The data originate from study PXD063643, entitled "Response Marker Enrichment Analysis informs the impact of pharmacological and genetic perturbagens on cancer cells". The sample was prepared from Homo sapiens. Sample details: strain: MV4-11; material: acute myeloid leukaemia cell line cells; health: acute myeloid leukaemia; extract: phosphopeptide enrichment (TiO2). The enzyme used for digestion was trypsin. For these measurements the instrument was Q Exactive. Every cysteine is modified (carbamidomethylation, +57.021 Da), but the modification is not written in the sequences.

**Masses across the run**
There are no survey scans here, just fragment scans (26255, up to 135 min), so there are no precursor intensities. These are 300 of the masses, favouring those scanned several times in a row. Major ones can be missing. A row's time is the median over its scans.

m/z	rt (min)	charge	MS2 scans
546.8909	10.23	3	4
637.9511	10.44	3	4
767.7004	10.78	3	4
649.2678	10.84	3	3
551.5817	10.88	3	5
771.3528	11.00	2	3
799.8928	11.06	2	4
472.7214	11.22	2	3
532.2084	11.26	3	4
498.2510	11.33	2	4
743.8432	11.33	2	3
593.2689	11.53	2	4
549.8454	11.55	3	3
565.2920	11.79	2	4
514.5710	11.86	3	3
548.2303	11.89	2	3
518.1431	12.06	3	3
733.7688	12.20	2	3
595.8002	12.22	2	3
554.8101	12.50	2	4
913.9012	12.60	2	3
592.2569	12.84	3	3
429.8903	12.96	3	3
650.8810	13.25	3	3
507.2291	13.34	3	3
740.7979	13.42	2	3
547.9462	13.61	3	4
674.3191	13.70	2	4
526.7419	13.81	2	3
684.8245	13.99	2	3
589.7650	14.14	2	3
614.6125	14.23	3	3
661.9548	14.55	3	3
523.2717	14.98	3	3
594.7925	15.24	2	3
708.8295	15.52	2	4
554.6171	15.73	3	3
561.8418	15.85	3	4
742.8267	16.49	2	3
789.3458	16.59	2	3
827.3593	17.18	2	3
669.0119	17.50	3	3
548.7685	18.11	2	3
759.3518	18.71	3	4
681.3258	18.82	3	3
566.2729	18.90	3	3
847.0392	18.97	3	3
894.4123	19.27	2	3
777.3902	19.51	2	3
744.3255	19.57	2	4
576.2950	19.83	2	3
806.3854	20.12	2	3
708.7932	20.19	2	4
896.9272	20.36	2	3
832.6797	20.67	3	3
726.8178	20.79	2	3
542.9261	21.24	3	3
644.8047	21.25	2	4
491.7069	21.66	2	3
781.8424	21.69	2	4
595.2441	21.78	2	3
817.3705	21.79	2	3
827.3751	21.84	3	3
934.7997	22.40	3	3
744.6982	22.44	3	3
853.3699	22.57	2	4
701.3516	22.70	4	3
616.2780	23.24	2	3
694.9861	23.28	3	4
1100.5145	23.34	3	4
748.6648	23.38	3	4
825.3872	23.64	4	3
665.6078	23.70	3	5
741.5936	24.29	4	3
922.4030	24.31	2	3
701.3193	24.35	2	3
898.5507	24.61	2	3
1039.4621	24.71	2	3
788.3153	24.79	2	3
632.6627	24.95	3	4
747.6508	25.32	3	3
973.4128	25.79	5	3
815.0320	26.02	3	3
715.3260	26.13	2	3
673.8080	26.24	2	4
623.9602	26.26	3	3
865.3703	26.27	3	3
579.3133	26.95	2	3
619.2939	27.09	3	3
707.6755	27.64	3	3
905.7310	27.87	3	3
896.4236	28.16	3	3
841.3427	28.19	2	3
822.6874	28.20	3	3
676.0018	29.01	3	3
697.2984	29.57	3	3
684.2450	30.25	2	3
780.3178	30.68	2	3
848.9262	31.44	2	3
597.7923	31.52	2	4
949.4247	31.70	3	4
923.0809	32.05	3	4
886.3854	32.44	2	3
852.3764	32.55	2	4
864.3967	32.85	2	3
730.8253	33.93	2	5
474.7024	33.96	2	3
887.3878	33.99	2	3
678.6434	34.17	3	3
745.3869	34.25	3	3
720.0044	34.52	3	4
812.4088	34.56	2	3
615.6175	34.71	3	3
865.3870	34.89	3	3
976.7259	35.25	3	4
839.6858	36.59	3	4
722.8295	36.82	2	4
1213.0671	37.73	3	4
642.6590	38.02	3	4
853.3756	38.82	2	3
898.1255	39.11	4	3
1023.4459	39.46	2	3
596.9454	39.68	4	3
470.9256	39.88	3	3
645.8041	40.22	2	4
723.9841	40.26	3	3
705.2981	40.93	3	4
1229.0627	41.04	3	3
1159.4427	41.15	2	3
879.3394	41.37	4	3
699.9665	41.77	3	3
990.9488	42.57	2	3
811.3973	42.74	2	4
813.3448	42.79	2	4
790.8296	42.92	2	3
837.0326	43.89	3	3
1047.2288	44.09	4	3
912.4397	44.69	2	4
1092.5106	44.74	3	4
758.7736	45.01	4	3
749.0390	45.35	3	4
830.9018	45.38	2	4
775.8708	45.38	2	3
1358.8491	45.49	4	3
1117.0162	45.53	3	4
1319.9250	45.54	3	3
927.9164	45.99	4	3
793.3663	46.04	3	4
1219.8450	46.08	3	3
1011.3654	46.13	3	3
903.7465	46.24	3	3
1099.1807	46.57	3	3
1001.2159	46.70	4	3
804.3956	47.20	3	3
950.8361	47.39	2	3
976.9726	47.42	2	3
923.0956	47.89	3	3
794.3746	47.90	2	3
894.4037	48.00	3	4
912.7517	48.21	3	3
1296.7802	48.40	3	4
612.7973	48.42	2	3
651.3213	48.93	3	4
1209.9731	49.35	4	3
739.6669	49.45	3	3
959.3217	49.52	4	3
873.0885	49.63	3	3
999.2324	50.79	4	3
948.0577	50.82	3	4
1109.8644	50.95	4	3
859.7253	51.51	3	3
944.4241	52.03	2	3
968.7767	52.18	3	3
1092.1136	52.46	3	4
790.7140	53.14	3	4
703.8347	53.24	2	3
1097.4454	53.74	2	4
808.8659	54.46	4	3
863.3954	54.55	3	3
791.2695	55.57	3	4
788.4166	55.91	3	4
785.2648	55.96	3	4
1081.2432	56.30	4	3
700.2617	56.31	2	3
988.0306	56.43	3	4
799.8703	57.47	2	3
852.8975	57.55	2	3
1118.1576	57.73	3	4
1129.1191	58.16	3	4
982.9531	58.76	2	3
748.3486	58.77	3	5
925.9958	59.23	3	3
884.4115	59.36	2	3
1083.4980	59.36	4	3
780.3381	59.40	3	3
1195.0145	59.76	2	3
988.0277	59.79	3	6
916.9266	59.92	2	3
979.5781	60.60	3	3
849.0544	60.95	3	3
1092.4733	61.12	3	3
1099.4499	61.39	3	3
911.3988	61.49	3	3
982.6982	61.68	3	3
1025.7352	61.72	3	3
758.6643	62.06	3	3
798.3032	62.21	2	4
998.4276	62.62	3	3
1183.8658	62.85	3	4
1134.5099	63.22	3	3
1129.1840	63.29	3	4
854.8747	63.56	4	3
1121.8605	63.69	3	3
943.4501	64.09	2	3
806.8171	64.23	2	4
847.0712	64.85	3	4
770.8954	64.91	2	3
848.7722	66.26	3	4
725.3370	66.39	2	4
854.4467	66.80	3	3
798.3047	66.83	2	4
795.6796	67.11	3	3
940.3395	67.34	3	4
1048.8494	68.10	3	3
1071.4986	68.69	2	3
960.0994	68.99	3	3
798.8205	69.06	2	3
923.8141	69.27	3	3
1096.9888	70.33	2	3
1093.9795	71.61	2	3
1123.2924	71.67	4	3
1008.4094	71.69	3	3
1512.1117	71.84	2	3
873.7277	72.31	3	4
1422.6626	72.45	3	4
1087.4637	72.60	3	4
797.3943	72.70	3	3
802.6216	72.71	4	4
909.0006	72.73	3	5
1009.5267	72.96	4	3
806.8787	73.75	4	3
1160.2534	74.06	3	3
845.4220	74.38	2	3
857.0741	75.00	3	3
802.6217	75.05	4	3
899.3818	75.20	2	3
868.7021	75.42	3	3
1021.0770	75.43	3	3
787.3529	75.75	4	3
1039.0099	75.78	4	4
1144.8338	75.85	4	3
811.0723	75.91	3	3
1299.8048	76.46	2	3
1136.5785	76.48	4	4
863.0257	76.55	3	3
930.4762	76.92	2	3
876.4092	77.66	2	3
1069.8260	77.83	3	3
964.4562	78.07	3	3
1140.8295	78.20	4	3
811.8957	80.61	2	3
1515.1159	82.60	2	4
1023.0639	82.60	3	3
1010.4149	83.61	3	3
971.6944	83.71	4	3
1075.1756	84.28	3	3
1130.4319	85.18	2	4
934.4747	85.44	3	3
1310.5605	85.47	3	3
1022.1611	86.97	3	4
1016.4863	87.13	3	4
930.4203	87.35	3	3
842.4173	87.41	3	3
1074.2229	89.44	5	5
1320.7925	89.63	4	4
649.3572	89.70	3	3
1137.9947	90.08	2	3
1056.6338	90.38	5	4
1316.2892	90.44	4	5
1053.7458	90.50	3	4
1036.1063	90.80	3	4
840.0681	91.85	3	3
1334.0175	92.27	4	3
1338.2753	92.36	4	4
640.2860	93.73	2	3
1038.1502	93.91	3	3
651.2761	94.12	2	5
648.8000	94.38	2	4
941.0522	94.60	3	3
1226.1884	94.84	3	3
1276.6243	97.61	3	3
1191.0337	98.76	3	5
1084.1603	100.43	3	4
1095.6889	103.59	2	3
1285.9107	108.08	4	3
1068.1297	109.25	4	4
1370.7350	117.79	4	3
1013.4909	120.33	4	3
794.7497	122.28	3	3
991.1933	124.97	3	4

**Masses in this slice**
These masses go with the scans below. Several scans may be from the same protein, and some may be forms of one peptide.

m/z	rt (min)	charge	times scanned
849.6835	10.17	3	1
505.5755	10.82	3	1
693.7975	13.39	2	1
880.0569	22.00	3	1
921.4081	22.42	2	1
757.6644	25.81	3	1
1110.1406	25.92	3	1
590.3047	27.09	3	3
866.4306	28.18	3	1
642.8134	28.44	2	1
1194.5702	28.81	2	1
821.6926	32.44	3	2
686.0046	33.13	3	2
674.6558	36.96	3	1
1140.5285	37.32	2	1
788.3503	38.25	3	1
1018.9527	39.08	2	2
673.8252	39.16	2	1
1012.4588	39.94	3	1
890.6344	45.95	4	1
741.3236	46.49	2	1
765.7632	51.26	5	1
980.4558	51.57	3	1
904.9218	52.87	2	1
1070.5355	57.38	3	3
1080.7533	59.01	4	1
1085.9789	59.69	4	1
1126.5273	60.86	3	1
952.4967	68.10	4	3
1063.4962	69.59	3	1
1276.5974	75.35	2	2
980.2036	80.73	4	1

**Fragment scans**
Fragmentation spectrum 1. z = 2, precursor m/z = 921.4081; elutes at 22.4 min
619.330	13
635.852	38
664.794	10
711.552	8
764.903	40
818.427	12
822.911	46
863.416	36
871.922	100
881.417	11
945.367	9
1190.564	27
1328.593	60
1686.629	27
What each peak is: [(619.330, "y5"), (818.427, "y7"), (1190.564, "y10")]
First choice: ANVLSS(+79.97)PCDQAGLHHR
Reliability: 30%
Lower-ranked matches: ANVLS(+79.97)SPCDQAGLHHR 30%; anything else 40%
Source protein: Protein FAM53B (FAM53B, Q14153), if the peptide is right

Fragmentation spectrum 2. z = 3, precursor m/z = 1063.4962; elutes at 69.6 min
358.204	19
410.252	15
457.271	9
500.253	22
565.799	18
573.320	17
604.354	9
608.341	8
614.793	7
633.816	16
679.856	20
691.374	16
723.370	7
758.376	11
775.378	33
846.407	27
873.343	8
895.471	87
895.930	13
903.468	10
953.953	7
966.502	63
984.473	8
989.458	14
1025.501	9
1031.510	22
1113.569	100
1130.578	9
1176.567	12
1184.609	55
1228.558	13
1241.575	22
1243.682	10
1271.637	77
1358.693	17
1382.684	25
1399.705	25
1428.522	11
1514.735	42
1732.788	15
What each peak is: [(358.204, "y3"), (457.271, "y4"), (604.354, "y5"), (691.374, "y6"), (895.471, "y8"), (966.502, "y9"), (1113.569, "y10"), (1184.609, "y11"), (1271.637, "y12"), (1399.705, "y13"), (1514.735, "y14"), (1732.788, "y16"), (873.343, "b7"), (1228.558, "b10"), (614.793, "b10^2+"), (1382.684, "y13-NH3"), (410.252, "b4-H3PO4"), (573.320, "b5-H3PO4"), (775.378, "b7-H3PO4"), (903.468, "b8-H3PO4"), (1130.578, "b10-H3PO4"), (565.799, "b10-H3PO4^2+"), (1243.682, "b11-H3PO4"), (1358.693, "b12-H3PO4"), (679.856, "b12-H3PO4^2+"), (723.370, "b13-H3PO4^2+"), (846.407, "b15-H3PO4^2+"), (953.953, "b17-H3PO4^2+"), (989.458, "b18-H3PO4^2+")]
First choice: ARLS(+79.97)YSDKNLIDSMDQSAFAGFSFVNPK
Reliability: 85%
Lower-ranked matches: ARLSYS(+79.97)DKNLIDSMDQSAFAGFSFVNPK 10%
Source protein: Protein kinase C delta type (PRKCD, Q05655)

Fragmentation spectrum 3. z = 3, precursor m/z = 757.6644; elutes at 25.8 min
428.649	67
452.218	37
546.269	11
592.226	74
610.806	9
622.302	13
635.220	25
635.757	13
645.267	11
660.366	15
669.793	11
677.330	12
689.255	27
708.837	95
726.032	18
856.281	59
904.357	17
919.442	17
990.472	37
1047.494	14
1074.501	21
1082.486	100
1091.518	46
What each peak is: [(592.226, "y4"), (856.281, "y6"), (428.649, "y6^2+"), (452.218, "b4"), (677.330, "b6"), (919.442, "b9"), (990.472, "b10"), (1091.518, "b11"), (546.269, "b11^2+"), (1082.486, "y9-H3PO4"), (1074.501, "b11-NH3")]
First choice: NHLSPQQGGATPQVPS(+79.97)PCCR
Reliability: 90%
Source protein: Sentrin-specific protease 3 (SENP3, Q9H4L4)

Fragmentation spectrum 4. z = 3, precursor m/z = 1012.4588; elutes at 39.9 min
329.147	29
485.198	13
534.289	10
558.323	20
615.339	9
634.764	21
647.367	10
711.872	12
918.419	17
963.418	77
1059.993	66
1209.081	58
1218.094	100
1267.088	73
What each peak is: [(534.289, "y5"), (647.367, "y6"), (918.419, "y17^2+"), (1059.993, "y20^2+"), (1267.088, "y24^2+"), (329.147, "b3"), (711.872, "y14-H3PO4^2+"), (1218.094, "y24-H3PO4^2+"), (485.198, "b5-H2O")]
First choice: NVDSSPETSPSVSPMPHSSS(+79.97)IANLQTASK
Reliability: 45%
Lower-ranked matches: NVDSSPETSPSVSPMPHSS(+79.97)SIANLQTASK 15%; NVDSSPETSPSVSPMPHS(+79.97)SSIANLQTASK 15%; NVDSSPETSPSVS(+79.97)PMPHSSSIANLQTASK 5%; anything else 20%
Source protein: DmX-like protein 2 (DMXL2, Q8TDJ6)

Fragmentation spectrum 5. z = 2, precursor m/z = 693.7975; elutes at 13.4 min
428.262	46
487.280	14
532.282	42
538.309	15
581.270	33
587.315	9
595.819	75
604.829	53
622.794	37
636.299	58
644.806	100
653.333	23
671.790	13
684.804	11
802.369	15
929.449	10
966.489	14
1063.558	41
What each peak is: none
First choice: unidentified

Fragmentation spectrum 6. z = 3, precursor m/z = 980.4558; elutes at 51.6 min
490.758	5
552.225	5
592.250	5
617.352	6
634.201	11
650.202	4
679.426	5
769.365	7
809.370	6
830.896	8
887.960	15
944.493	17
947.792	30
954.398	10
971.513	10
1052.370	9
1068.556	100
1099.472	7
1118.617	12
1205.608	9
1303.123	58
What each peak is: [(617.352, "y5"), (971.513, "y9"), (1068.556, "y10"), (1205.608, "y11"), (887.960, "y17^2+"), (944.493, "y18^2+"), (650.202, "b5"), (1052.370, "b9"), (830.896, "y16-NH3^2+"), (1303.123, "y25-H3PO4^2+"), (552.225, "b5-H3PO4"), (954.398, "b9-H3PO4"), (947.792, "parent-H3PO4^3+")]
First choice: HVMS(+79.97)DSSLDLPTVSGQHPPAADIEDLK
Reliability: 50%
Lower-ranked matches: HVMSDS(+79.97)SLDLPTVSGQHPPAADIEDLK 20%; HVMSDSS(+79.97)LDLPTVSGQHPPAADIEDLK 20%
Source protein: Synergin gamma (SYNRG, Q9UMZ2)

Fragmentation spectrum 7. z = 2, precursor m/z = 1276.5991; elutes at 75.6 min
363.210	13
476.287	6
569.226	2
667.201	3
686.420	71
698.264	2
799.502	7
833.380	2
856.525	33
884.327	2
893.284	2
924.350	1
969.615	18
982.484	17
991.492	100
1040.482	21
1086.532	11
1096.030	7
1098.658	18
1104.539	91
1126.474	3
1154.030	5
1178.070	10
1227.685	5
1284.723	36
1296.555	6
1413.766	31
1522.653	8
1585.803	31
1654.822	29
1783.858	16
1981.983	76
What each peak is: [(476.287, "y4"), (686.420, "y6"), (799.502, "y7"), (856.525, "y8"), (969.615, "y9"), (1098.658, "y10"), (1227.685, "y11"), (1284.723, "y12"), (1413.766, "y13"), (1585.803, "y15"), (1040.482, "y19^2+"), (1654.822, "y16-H3PO4"), (1783.858, "y17-H3PO4"), (1981.983, "y19-H3PO4"), (991.492, "y19-H3PO4^2+"), (1104.539, "y21-H3PO4^2+"), (1178.070, "y22-H3PO4^2+"), (667.201, "internal PTES(+79.97)GD")]
First choice: VFPEPTES(+79.97)GDEGEELGLPLLSTR
Reliability: 90%
Lower-ranked matches: VFPEPT(+79.97)ESGDEGEELGLPLLSTR 10%
Source protein: Telomerase Cajal body protein 1 (WRAP53, Q9BUR4)

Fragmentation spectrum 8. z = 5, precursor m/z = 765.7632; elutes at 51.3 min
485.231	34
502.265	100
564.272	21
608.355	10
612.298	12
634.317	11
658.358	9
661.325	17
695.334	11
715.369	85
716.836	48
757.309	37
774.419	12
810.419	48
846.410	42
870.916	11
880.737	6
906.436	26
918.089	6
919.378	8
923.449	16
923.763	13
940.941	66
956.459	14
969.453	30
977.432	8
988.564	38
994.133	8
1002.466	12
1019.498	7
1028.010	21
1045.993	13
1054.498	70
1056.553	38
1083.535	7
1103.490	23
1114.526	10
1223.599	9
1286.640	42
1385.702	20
What each peak is: [(502.265, "y4"), (658.358, "y6"), (715.369, "y7"), (846.410, "y8"), (1056.553, "y10"), (1286.640, "y12"), (1385.702, "y13"), (810.419, "y15^2+"), (1002.466, "b20^2+"), (1045.993, "b21^2+"), (1103.490, "b22^2+"), (880.737, "b26^3+"), (923.763, "b27^3+"), (485.231, "y4-NH3"), (1054.498, "b22-H3PO4^2+")]
First choice: NIS(+79.97)AGSLGSLLGHHHGQGAESDPHVTEPLMGGVPETR
Reliability: 30%
Lower-ranked matches: NISAGS(+79.97)LGSLLGHHHGQGAESDPHVTEPLMGGVPETR 30%; NISAGSLGS(+79.97)LLGHHHGQGAESDPHVTEPLMGGVPETR 25%; anything else 15%
Source protein: Anion exchange protein 2 (SLC4A2, P04920)

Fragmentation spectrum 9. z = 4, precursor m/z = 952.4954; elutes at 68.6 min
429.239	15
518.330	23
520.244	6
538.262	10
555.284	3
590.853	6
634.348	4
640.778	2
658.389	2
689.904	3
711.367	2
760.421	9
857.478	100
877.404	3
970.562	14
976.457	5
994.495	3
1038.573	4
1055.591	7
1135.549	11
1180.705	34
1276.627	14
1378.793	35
What each peak is: [(760.421, "y8"), (857.478, "y9"), (429.239, "y9^2+"), (970.562, "y10"), (1180.705, "y12"), (590.853, "y12^2+"), (1378.793, "y14"), (689.904, "y14^2+"), (538.262, "b6-H3PO4"), (1055.591, "b11-H3PO4"), (1135.549, "b11-H2O")]
First choice: AS(+79.97)PATQPPPLLPPSATGPDATVGGPAPTPLLPPSATASVK
Reliability: 40%
Lower-ranked matches: ASPAT(+79.97)QPPPLLPPSATGPDATVGGPAPTPLLPPSATASVK 10%; anything else 50%
Source protein: KH domain-containing, RNA-binding, signal transduction-associated protein 1 (KHDRBS1, Q07666), if the peptide is right

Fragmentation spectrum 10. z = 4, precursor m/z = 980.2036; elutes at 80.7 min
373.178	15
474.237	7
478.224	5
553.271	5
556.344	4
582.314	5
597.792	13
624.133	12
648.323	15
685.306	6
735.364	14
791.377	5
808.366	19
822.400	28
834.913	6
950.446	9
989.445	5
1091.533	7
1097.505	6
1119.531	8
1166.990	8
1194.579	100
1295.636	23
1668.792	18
What each peak is: [(478.224, "y4"), (648.323, "y6"), (735.364, "y7"), (822.400, "y8"), (950.446, "y9"), (1097.505, "y10"), (1194.579, "y11"), (597.792, "y11^2+"), (1295.636, "y12"), (808.366, "b8-H3PO4"), (474.237, "internal PFQT"), (553.271, "internal PNVNQ")]
First choice: GQYYGGS(+79.97)LPNVNQIGSGTM(+15.99)DLPFQTPFQSSGLDTSR picked at isotope +2
Reliability: 45%
Lower-ranked matches: GQYYGGSLPNVNQIGS(+79.97)GTM(+15.99)DLPFQTPFQSSGLDTSR picked at isotope +2 25%; GQYYGGSLPNVNQIGSGT(+79.97)M(+15.99)DLPFQTPFQSSGLDTSR picked at isotope +2 15%; anything else 15%
Source protein: CREB-regulated transcription coactivator 1 (CRTC1, Q6UUV9)

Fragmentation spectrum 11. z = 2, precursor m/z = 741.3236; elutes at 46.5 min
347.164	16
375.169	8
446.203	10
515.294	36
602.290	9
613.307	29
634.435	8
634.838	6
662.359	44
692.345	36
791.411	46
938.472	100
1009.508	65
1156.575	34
What each peak is: [(515.294, "y4"), (662.359, "y5"), (791.411, "y6"), (938.472, "y7"), (1009.508, "y8"), (1156.575, "y9"), (613.307, "y10-H3PO4^2+"), (375.169, "b4-H3PO4"), (446.203, "b5-H3PO4"), (692.345, "parent-H3PO4^2+")]
First choice: SAS(+79.97)FAFEFPKDR
Reliability: 90%
Lower-ranked matches: S(+79.97)ASFAFEFPKDR 5%
Source protein: Inactive tyrosine-protein kinase PRAG1 (PRAG1, Q86YV5)

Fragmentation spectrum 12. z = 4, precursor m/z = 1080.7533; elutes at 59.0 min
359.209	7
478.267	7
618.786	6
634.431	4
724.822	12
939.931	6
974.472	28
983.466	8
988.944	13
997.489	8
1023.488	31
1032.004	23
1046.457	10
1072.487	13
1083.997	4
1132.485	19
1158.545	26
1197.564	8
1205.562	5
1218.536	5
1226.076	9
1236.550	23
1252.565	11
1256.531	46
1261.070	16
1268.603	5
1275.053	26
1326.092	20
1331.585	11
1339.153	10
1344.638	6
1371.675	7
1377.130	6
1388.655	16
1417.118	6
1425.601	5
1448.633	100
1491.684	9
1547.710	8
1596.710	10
What each peak is: none
First choice: unassigned

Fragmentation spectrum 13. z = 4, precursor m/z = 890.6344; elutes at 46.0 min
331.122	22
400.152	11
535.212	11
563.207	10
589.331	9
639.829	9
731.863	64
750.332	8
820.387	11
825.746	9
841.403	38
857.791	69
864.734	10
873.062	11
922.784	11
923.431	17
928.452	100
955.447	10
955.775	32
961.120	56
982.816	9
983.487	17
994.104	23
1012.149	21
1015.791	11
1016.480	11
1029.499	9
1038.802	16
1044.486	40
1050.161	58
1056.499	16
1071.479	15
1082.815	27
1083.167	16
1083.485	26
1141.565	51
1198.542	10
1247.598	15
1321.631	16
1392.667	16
What each peak is: [(589.331, "y6"), (1141.565, "y11"), (639.829, "y12^2+"), (731.863, "y14^2+"), (331.122, "b3"), (1392.667, "y26-H3PO4^2+"), (400.152, "b4-H2O"), (563.207, "b5-H2O")]
First choice: SQDSYPVS(+79.97)PRPFSS(+79.97)PSMSPSHGMNIHNLASGK
Reliability: 10%
Lower-ranked matches: SQDSYPVS(+79.97)PRPFSSPSMS(+79.97)PSHGMNIHNLASGK 10%; SQDSYPVSPRPFSS(+79.97)PSMS(+79.97)PSHGMNIHNLASGK 10%; anything else 70%
Source protein: Ran-binding protein 9 (RANBP9, Q96S59), if the peptide is right

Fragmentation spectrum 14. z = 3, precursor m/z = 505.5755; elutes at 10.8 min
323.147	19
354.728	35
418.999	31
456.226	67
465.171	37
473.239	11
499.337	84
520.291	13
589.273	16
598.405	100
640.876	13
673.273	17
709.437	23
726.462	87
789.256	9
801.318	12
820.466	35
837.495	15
What each peak is: [(499.337, "y4"), (598.405, "y5"), (726.462, "y6"), (789.256, "b7"), (709.437, "y6-NH3"), (837.495, "y7-H2O")]
First choice: NHGSS(+79.97)PEQVVRPK
Reliability: 55%
Lower-ranked matches: NHGS(+79.97)SPEQVVRPK 35%
Source protein: E3 ubiquitin-protein ligase Praja-2 (PJA2, O43164)

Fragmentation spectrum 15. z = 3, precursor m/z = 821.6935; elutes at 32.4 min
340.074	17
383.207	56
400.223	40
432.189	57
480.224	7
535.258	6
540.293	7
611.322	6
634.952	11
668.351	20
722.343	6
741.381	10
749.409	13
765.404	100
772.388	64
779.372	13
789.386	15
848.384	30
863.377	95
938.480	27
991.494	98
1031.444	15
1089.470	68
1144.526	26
What each peak is: none
First choice: unidentified

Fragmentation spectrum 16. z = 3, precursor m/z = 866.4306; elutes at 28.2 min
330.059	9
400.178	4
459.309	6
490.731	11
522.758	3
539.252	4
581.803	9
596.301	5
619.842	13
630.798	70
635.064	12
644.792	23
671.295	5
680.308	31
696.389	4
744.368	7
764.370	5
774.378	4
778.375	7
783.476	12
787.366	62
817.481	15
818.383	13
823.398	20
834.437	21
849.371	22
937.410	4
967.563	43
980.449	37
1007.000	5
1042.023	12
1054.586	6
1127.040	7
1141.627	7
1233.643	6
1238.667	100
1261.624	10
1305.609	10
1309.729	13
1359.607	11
What each peak is: [(783.476, "y7"), (967.563, "y9"), (1054.586, "y10"), (1141.627, "y11"), (1238.667, "y12"), (619.842, "y12^2+"), (1309.729, "y13"), (774.378, "b7"), (644.792, "b11^2+"), (1359.607, "b12"), (680.308, "b12^2+"), (980.449, "b9-H3PO4"), (490.731, "b9-H3PO4^2+"), (539.252, "b10-H3PO4^2+"), (1261.624, "b12-H3PO4"), (671.295, "b12-H2O^2+")]
First choice: TDSQSVRHS(+79.97)PIAPSSPSPQVLAQK
Reliability: 75%
Lower-ranked matches: T(+79.97)DSQSVRHSPIAPSSPSPQVLAQK 5%; anything else 20%
Source protein: Inner centromere protein (INCENP, Q9NQS7), if the peptide is right

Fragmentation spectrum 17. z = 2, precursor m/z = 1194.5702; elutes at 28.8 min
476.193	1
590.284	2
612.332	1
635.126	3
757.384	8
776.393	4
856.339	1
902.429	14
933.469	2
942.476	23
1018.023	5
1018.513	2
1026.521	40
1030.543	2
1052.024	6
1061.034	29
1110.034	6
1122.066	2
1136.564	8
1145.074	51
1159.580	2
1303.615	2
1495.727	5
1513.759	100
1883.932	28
What each peak is: [(902.429, "y8"), (1030.543, "y9"), (1159.580, "y10"), (1303.615, "y12"), (1513.759, "y14"), (757.384, "y14^2+"), (1883.932, "y18"), (942.476, "y18^2+"), (1026.521, "y20^2+"), (1110.034, "y21^2+"), (1495.727, "y14-H2O"), (933.469, "y18-H2O^2+"), (1018.023, "y20-NH3^2+"), (1061.034, "y21-H3PO4^2+"), (590.284, "b7-H3PO4"), (776.393, "b9-H3PO4"), (1145.074, "parent-H3PO4^2+"), (612.332, "internal PLGSEK")]
First choice: APS(+79.97)PAPSSVPLGSEKPSNVSQDR picked at isotope +1
Reliability: 90%
Source protein: Ankyrin repeat domain-containing protein 17 (ANKRD17, O75179)

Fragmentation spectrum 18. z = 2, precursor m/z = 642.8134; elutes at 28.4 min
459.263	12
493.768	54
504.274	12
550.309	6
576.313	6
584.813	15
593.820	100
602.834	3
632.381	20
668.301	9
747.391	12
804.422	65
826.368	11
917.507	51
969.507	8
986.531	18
What each peak is: [(504.274, "y4"), (632.381, "y5"), (747.391, "y6"), (804.422, "y7"), (917.507, "y8"), (459.263, "y8^2+"), (986.531, "y9-H3PO4"), (493.768, "y9-H3PO4^2+"), (550.309, "y10-H3PO4^2+"), (593.820, "parent-H3PO4^2+")]
First choice: SLS(+79.97)LGDKEISR
Reliability: 99%
Source protein: Synergin gamma (SYNRG, Q9UMZ2)

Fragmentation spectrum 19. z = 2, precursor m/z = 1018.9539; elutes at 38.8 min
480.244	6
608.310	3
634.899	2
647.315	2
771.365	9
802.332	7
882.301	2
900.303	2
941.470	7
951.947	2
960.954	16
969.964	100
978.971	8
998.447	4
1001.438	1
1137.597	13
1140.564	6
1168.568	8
What each peak is: [(480.244, "y4"), (608.310, "y5"), (771.365, "y6"), (941.470, "y8"), (1137.597, "y10"), (900.303, "b8"), (802.332, "b8-H3PO4"), (882.301, "b8-H2O"), (998.447, "b10-H3PO4"), (1168.568, "b12-H3PO4"), (969.964, "parent-H3PO4^2+")]
First choice: RSDS(+79.97)ASSEPVGIYQGFEK
Reliability: 25%
Lower-ranked matches: RSDSAS(+79.97)SEPVGIYQGFEK 25%; RS(+79.97)DSASSEPVGIYQGFEK 25%; RSDSASS(+79.97)EPVGIYQGFEK 10%
Source protein: Protein kinase C delta type (PRKCD, Q05655)

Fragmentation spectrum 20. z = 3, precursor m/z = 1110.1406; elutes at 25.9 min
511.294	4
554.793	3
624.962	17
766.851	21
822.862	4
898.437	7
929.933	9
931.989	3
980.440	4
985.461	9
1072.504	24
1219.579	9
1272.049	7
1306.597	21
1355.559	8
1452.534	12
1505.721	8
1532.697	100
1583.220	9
What each peak is: [(511.294, "y4"), (898.437, "y8"), (985.461, "y9"), (1072.504, "y10"), (1219.579, "y11"), (1306.597, "y12"), (1532.697, "y14"), (766.851, "y14^2+"), (929.933, "y17^2+"), (1452.534, "b13-H2O")]
First choice: TNSDSALHQSTM(+15.99)T(+79.97)PTQPESFSSGSQDVHQK
Reliability: 25%
Lower-ranked matches: TNSDS(+79.97)ALHQSTM(+15.99)TPTQPESFSSGSQDVHQK 15%; TNSDSALHQS(+79.97)TM(+15.99)TPTQPESFSSGSQDVHQK 15%; TNS(+79.97)DSALHQSTM(+15.99)TPTQPESFSSGSQDVHQK 15%; anything else 30%
Source protein: CREB-regulated transcription coactivator 1 (CRTC1, Q6UUV9), if the peptide is right

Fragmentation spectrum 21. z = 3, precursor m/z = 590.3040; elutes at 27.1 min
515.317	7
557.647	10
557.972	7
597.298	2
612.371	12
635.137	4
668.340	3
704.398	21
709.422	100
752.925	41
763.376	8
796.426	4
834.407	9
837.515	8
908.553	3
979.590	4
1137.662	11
What each peak is: [(515.317, "y5"), (612.371, "y6"), (709.422, "y7"), (837.515, "y8"), (908.553, "y9"), (979.590, "y10"), (1137.662, "y12"), (704.398, "y16^2+"), (752.925, "y17^2+"), (763.376, "b10-H3PO4"), (834.407, "b11-H3PO4"), (557.647, "parent-H3PO4^3+")]
First choice: S(+79.97)PPGAAASAAAKPPPLSAK
Reliability: 99%
Source protein: Interferon regulatory factor 2-binding protein 2 (IRF2BP2, Q7Z5L9)

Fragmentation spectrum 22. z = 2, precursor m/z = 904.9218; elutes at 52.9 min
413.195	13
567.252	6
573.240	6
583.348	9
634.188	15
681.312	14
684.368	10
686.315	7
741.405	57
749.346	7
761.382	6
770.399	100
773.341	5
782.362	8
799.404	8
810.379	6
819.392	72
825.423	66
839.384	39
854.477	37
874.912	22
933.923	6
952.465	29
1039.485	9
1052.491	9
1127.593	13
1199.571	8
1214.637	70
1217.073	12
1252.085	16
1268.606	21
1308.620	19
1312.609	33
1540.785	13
What each peak is: [(567.252, "y4"), (782.362, "y6"), (839.384, "y7"), (952.465, "y8"), (1039.485, "y9"), (686.315, "b12-H2O^2+")]
First choice: DLVFKS(+79.97)SLGSQM(+15.99)LCK
Reliability: 75%
Lower-ranked matches: DLVFKSS(+79.97)LGSQM(+15.99)LCK 15%
Source protein: Dual oxidase 2 (DUOX2, Q9NRD8)

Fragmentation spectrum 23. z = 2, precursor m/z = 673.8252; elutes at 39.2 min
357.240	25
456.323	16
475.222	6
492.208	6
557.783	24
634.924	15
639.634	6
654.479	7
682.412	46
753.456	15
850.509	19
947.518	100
What each peak is: [(456.323, "y4"), (682.412, "y6"), (753.456, "y7"), (850.509, "y8"), (557.783, "y10^2+")]
First choice: TMPS(+79.97)PAPEVPLK
Reliability: 85%
Lower-ranked matches: anything else 15%
Source protein: Nuclear pore complex protein Nup98-Nup96 (NUP98, P52948)

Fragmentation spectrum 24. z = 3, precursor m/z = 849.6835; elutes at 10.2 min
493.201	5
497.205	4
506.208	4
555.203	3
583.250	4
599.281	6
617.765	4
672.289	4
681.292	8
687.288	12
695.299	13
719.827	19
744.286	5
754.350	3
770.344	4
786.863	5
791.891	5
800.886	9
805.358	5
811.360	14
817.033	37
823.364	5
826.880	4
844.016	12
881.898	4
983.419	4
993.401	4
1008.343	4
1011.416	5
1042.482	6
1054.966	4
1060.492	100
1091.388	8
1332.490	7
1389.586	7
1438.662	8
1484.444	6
What each peak is: [(493.201, "y4"), (687.288, "y6"), (1060.492, "y9"), (599.281, "y10^2+"), (1438.662, "y13"), (719.827, "y13^2+"), (770.344, "y14^2+"), (1054.966, "y19^2+"), (1008.343, "b8"), (555.203, "b9^2+"), (744.286, "b13^2+"), (1042.482, "y9-H2O"), (1011.416, "b9-H3PO4"), (1091.388, "b9-H2O"), (506.208, "b9-H3PO4^2+"), (583.250, "b11-H3PO4^2+"), (1332.490, "b12-H2O"), (1389.586, "b13-H3PO4"), (695.299, "b13-H3PO4^2+"), (881.898, "b16-H3PO4^2+"), (817.033, "parent-H3PO4^3+"), (844.016, "parent-NH3^3+"), (497.205, "internal HEET")]
First choice: RDS(+79.97)SSHEETPGSHPLYGHGECK
Reliability: 45%
Lower-ranked matches: RDSSS(+79.97)HEETPGSHPLYGHGECK 25%; RDSS(+79.97)SHEETPGSHPLYGHGECK 20%
Source protein: Forkhead box protein P4 (FOXP4, Q8IVH2)

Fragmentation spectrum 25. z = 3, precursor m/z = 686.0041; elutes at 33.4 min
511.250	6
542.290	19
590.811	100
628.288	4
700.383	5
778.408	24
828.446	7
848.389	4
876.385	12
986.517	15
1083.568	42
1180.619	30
What each peak is: [(700.383, "y5"), (828.446, "y7"), (986.517, "y9"), (1083.568, "y10"), (542.290, "y10^2+"), (1180.619, "y11"), (590.811, "y11^2+"), (876.385, "b8"), (511.250, "b5-H3PO4"), (778.408, "b8-H3PO4"), (848.389, "a8")]
First choice: TPKDS(+79.97)PGIPPSAGAHQLFR
Reliability: 50%
Lower-ranked matches: T(+79.97)PKDSPGIPPSAGAHQLFR 40%
Source protein: Ribosomal protein S6 kinase alpha-1 (RPS6KA1, Q15418)

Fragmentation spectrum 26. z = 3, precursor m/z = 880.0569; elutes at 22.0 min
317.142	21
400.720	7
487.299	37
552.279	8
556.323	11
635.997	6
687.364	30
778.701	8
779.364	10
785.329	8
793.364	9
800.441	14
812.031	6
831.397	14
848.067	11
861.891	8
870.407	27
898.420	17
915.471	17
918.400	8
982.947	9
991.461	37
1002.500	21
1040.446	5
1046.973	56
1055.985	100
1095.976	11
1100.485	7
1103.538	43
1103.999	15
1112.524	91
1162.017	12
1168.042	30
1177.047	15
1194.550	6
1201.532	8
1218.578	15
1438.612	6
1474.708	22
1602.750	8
What each peak is: [(487.299, "y4"), (785.329, "y6"), (898.420, "y7"), (1100.485, "y9"), (1201.532, "y10"), (1040.446, "y18^2+"), (317.142, "b3"), (1194.550, "b11"), (556.323, "y5-H3PO4"), (687.364, "y6-H3PO4"), (800.441, "y7-H3PO4"), (400.720, "y7-H3PO4^2+"), (915.471, "y8-H3PO4"), (1002.500, "y9-H3PO4"), (1103.538, "y10-H3PO4"), (552.279, "y10-H3PO4^2+"), (1218.578, "y11-H3PO4"), (1474.708, "y14-H3PO4"), (1602.750, "y15-H3PO4"), (870.407, "y16-H3PO4^2+"), (991.461, "y18-H3PO4^2+"), (1055.985, "y19-H3PO4^2+"), (1095.976, "y19-H2O^2+"), (1112.524, "y20-H3PO4^2+"), (918.400, "b17-H2O^2+")]
First choice: STQIENQHQGAQDTSDLMS(+79.97)PSKR
Reliability: 98%
Source protein: Integrator complex subunit 10 (INTS10, Q9NVR2)

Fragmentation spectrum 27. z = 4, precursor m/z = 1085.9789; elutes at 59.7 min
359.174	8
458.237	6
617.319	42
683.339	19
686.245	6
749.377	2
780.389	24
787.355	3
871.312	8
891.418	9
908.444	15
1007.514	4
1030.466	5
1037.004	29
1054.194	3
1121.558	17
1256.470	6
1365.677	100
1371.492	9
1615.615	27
What each peak is: [(617.319, "y6"), (780.389, "y7"), (908.444, "y8"), (1007.514, "y9"), (1121.558, "y10"), (1365.677, "y12"), (683.339, "y12^2+"), (871.312, "b7"), (1256.470, "b10"), (1371.492, "b11"), (686.245, "b11^2+"), (891.418, "y8-NH3"), (359.174, "internal PFN"), (458.237, "internal PFNV")]
First choice: VRSS(+79.97)DMDQQEDM(+15.99)ISGVENSNVSENDIPFNVQYPGQTSK
Reliability: 25%
Lower-ranked matches: VRS(+79.97)SDMDQQEDM(+15.99)ISGVENSNVSENDIPFNVQYPGQTSK 25%; anything else 50%
Source protein: Nipped-B-like protein (NIPBL, Q6KC79), if the peptide is right

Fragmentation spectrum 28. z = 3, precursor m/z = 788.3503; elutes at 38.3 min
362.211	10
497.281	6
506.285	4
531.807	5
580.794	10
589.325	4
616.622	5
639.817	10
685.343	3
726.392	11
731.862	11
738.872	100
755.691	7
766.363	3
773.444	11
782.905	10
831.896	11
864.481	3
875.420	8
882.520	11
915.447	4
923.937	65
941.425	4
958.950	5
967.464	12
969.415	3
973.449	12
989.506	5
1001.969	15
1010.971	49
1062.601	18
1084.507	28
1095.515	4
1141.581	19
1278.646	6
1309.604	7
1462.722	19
What each peak is: [(589.325, "y6"), (726.392, "y7"), (1141.581, "y11"), (1278.646, "y12"), (639.817, "y12^2+"), (1462.722, "y14"), (731.862, "y14^2+"), (766.363, "y15-H3PO4^2+"), (831.896, "y16-H3PO4^2+"), (875.420, "y17-H3PO4^2+"), (923.937, "y18-H3PO4^2+"), (967.464, "y19-H3PO4^2+"), (1010.971, "y20-H3PO4^2+"), (1084.507, "y21-H3PO4^2+"), (755.691, "parent-H3PO4^3+")]
First choice: PFSSPSMS(+79.97)PSHGMNIHNLASGK
Reliability: 90%
Source protein: Ran-binding protein 9 (RANBP9, Q96S59)

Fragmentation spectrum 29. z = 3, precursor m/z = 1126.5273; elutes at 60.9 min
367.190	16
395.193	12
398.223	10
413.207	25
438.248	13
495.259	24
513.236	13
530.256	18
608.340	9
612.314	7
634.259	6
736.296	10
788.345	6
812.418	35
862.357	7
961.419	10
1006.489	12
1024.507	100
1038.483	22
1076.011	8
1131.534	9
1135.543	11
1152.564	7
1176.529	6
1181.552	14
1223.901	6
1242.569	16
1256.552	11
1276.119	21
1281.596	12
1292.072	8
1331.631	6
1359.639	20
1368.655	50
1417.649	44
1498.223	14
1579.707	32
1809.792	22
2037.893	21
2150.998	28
What each peak is: [(513.236, "y4"), (612.314, "y5"), (812.418, "y7"), (1024.507, "y9"), (1152.564, "y10"), (1281.596, "y11"), (1417.649, "y25^2+"), (1006.489, "y9-H2O"), (1135.543, "y10-NH3"), (1579.707, "y14-H3PO4"), (1809.792, "y16-H3PO4"), (2037.893, "y18-H3PO4"), (2150.998, "y19-H3PO4"), (1076.011, "y19-H3PO4^2+"), (1276.119, "y23-H3PO4^2+"), (1368.655, "y25-H3PO4^2+"), (413.207, "b4-H2O")]
First choice: IETSIGQSTVIIDLTEDS(+79.97)NEQPDSLVDHNK
Reliability: 75%
Lower-ranked matches: IETSIGQSTVIIDLT(+79.97)EDSNEQPDSLVDHNK 15%
Source protein: Chromatin assembly factor 1 subunit A (CHAF1A, Q13111)

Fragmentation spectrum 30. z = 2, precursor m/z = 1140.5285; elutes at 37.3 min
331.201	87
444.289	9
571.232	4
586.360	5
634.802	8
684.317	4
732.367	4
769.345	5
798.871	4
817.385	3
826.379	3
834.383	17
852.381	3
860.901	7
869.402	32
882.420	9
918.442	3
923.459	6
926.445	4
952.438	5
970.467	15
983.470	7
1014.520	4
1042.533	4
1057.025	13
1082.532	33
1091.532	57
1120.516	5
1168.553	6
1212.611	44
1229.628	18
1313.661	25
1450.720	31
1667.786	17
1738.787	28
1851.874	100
What each peak is: [(331.201, "y3"), (444.289, "y4"), (586.360, "y6"), (1014.520, "y10"), (1212.611, "y12"), (1313.661, "y13"), (1450.720, "y14"), (1057.025, "y20^2+"), (732.367, "b7-H3PO4"), (869.402, "b8-H3PO4"), (970.467, "b9-H3PO4"), (1168.553, "b11-H3PO4"), (798.871, "b15-H3PO4^2+"), (1667.786, "b16-H3PO4"), (834.383, "b16-H3PO4^2+"), (1738.787, "b17-H3PO4"), (1851.874, "b18-H3PO4"), (926.445, "b18-H3PO4^2+"), (1091.532, "parent-H3PO4^2+")]
First choice: S(+79.97)PSTTYLHTPTPSEDAAIPSK
Reliability: 90%
Source protein: Chromatin assembly factor 1 subunit A (CHAF1A, Q13111)

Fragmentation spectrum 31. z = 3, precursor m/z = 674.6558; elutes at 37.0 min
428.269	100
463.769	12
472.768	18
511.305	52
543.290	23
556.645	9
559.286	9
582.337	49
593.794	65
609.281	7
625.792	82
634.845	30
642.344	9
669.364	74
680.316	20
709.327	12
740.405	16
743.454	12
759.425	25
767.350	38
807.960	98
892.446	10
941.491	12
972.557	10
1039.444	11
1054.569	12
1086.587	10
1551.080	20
What each peak is: [(428.269, "y4"), (609.281, "y5"), (680.316, "y6"), (767.350, "y7"), (511.305, "y5-H3PO4"), (582.337, "y6-H3PO4"), (669.364, "y7-H3PO4"), (740.405, "y8-H3PO4"), (941.491, "y10-H3PO4"), (1054.569, "y11-H3PO4"), (759.425, "y15-H3PO4^2+"), (807.960, "y16-H3PO4^2+"), (972.557, "b10-H3PO4")]
First choice: AAS(+79.97)PPRPLLSNASAT(+79.97)PVGR
Reliability: 99%
Source protein: Anillin (ANLN, Q9NQW6)

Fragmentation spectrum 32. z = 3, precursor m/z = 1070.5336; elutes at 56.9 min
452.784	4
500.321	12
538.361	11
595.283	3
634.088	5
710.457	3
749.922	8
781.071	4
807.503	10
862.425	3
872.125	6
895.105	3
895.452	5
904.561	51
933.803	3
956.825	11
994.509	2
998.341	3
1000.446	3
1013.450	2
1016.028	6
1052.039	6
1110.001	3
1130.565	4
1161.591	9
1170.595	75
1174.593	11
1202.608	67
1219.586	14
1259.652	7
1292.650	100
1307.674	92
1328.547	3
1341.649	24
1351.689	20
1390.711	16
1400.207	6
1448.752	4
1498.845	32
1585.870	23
What each peak is: [(500.321, "y4"), (710.457, "y6"), (807.503, "y7"), (904.561, "y8"), (452.784, "y8^2+"), (1498.845, "y14"), (749.922, "y14^2+"), (1585.870, "y15"), (1219.586, "y23^2+"), (1341.649, "y25^2+"), (1170.595, "y23-H3PO4^2+"), (1292.650, "y25-H3PO4^2+"), (1390.711, "y27-H3PO4^2+"), (595.283, "internal PSGPQQ")]
First choice: LFAPVPFPSGS(+79.97)TEDVSPSGPQQPPPLPQKK
Reliability: 30%
Lower-ranked matches: LFAPVPFPS(+79.97)GSTEDVSPSGPQQPPPLPQKK 30%; LFAPVPFPSGST(+79.97)EDVSPSGPQQPPPLPQKK 20%; LFAPVPFPSGSTEDVS(+79.97)PSGPQQPPPLPQKK 5%
Source protein: Inactive tyrosine-protein kinase PRAG1 (PRAG1, Q86YV5)

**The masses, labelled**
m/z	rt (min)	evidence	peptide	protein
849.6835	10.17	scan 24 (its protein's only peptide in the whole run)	RDS(+79.97)SSHEETPGSHPLYGHGECK (site uncertain)	FOXP4 (rests on one peptide)
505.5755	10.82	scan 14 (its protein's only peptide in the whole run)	NHGSS(+79.97)PEQVVRPK (site uncertain)	PJA2 (rests on one peptide)
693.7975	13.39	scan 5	unlabelled	-
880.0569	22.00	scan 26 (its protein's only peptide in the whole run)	STQIENQHQGAQDTSDLMS(+79.97)PSKR	INTS10 (rests on one peptide)
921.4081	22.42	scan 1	ANVLSS(+79.97)PCDQAGLHHR (only a guess)	FAM53B, if the peptide is right
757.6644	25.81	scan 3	NHLSPQQGGATPQVPS(+79.97)PCCR	SENP3
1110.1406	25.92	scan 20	TNSDSALHQSTM(+15.99)T(+79.97)PTQPESFSSGSQDVHQK (only a guess)	CRTC1, if the peptide is right
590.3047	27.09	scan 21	S(+79.97)PPGAAASAAAKPPPLSAK	IRF2BP2
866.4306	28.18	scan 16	TDSQSVRHS(+79.97)PIAPSSPSPQVLAQK (uncertain)	INCENP, if the peptide is right
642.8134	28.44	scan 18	SLS(+79.97)LGDKEISR	SYNRG
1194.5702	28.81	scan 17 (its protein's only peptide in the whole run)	APS(+79.97)PAPSSVPLGSEKPSNVSQDR picked at isotope +1	ANKRD17 (rests on one peptide)
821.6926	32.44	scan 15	unlabelled	-
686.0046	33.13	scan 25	TPKDS(+79.97)PGIPPSAGAHQLFR (site uncertain)	RPS6KA1
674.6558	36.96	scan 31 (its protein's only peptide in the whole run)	AAS(+79.97)PPRPLLSNASAT(+79.97)PVGR	ANLN (rests on one peptide)
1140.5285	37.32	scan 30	S(+79.97)PSTTYLHTPTPSEDAAIPSK	CHAF1A
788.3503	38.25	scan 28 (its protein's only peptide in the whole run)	PFSSPSMS(+79.97)PSHGMNIHNLASGK	RANBP9 (rests on one peptide)
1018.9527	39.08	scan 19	RSDS(+79.97)ASSEPVGIYQGFEK (site uncertain)	PRKCD
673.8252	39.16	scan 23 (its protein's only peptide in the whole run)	TMPS(+79.97)PAPEVPLK	NUP98 (rests on one peptide)
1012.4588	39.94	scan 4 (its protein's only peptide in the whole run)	NVDSSPETSPSVSPMPHSSS(+79.97)IANLQTASK (site uncertain)	DMXL2 (rests on one peptide)
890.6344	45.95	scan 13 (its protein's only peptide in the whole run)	SQDSYPVS(+79.97)PRPFSS(+79.97)PSMSPSHGMNIHNLASGK (only a guess)	RANBP9, if the peptide is right (rests on one peptide)
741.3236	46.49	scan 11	SAS(+79.97)FAFEFPKDR (site uncertain)	PRAG1
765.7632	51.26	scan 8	NIS(+79.97)AGSLGSLLGHHHGQGAESDPHVTEPLMGGVPETR (site uncertain)	SLC4A2
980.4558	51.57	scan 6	HVMS(+79.97)DSSLDLPTVSGQHPPAADIEDLK (site uncertain)	SYNRG
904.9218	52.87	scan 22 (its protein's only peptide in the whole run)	DLVFKS(+79.97)SLGSQM(+15.99)LCK (site uncertain)	DUOX2 (rests on one peptide)
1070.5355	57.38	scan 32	LFAPVPFPSGS(+79.97)TEDVSPSGPQQPPPLPQKK (site uncertain)	PRAG1
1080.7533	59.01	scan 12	unlabelled	-
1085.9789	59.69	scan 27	VRSS(+79.97)DMDQQEDM(+15.99)ISGVENSNVSENDIPFNVQYPGQTSK (only a guess)	NIPBL, if the peptide is right
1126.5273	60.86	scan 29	IETSIGQSTVIIDLTEDS(+79.97)NEQPDSLVDHNK (site uncertain)	CHAF1A
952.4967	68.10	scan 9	AS(+79.97)PATQPPPLLPPSATGPDATVGGPAPTPLLPPSATASVK (only a guess)	KHDRBS1, if the peptide is right
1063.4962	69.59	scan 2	ARLS(+79.97)YSDKNLIDSMDQSAFAGFSFVNPK (site uncertain)	PRKCD
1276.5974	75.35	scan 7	VFPEPTES(+79.97)GDEGEELGLPLLSTR (site uncertain)	WRAP53
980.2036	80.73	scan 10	GQYYGGS(+79.97)LPNVNQIGSGTM(+15.99)DLPFQTPFQSSGLDTSR picked at isotope +2 (site uncertain)	CRTC1

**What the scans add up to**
- Scans 2 and 19: 2 peptides of Protein kinase C delta type (PRKCD, Q05655). These scans cover residues 301-318 and 642-669 of its 676 residues.
- Scans 6 and 18: 2 peptides of Synergin gamma (SYNRG, Q9UMZ2). These scans cover residues 849-875 and 1073-1083 of its 1314 residues.
- Scans 11 and 32: 2 peptides of Inactive tyrosine-protein kinase PRAG1 (PRAG1, Q86YV5). These scans cover residues 694-705 and 790-819 of its 1406 residues.
- Scans 29 and 30: 2 peptides of Chromatin assembly factor 1 subunit A (CHAF1A, Q13111). These scans cover residues 106-135 and 775-795 of its 956 residues.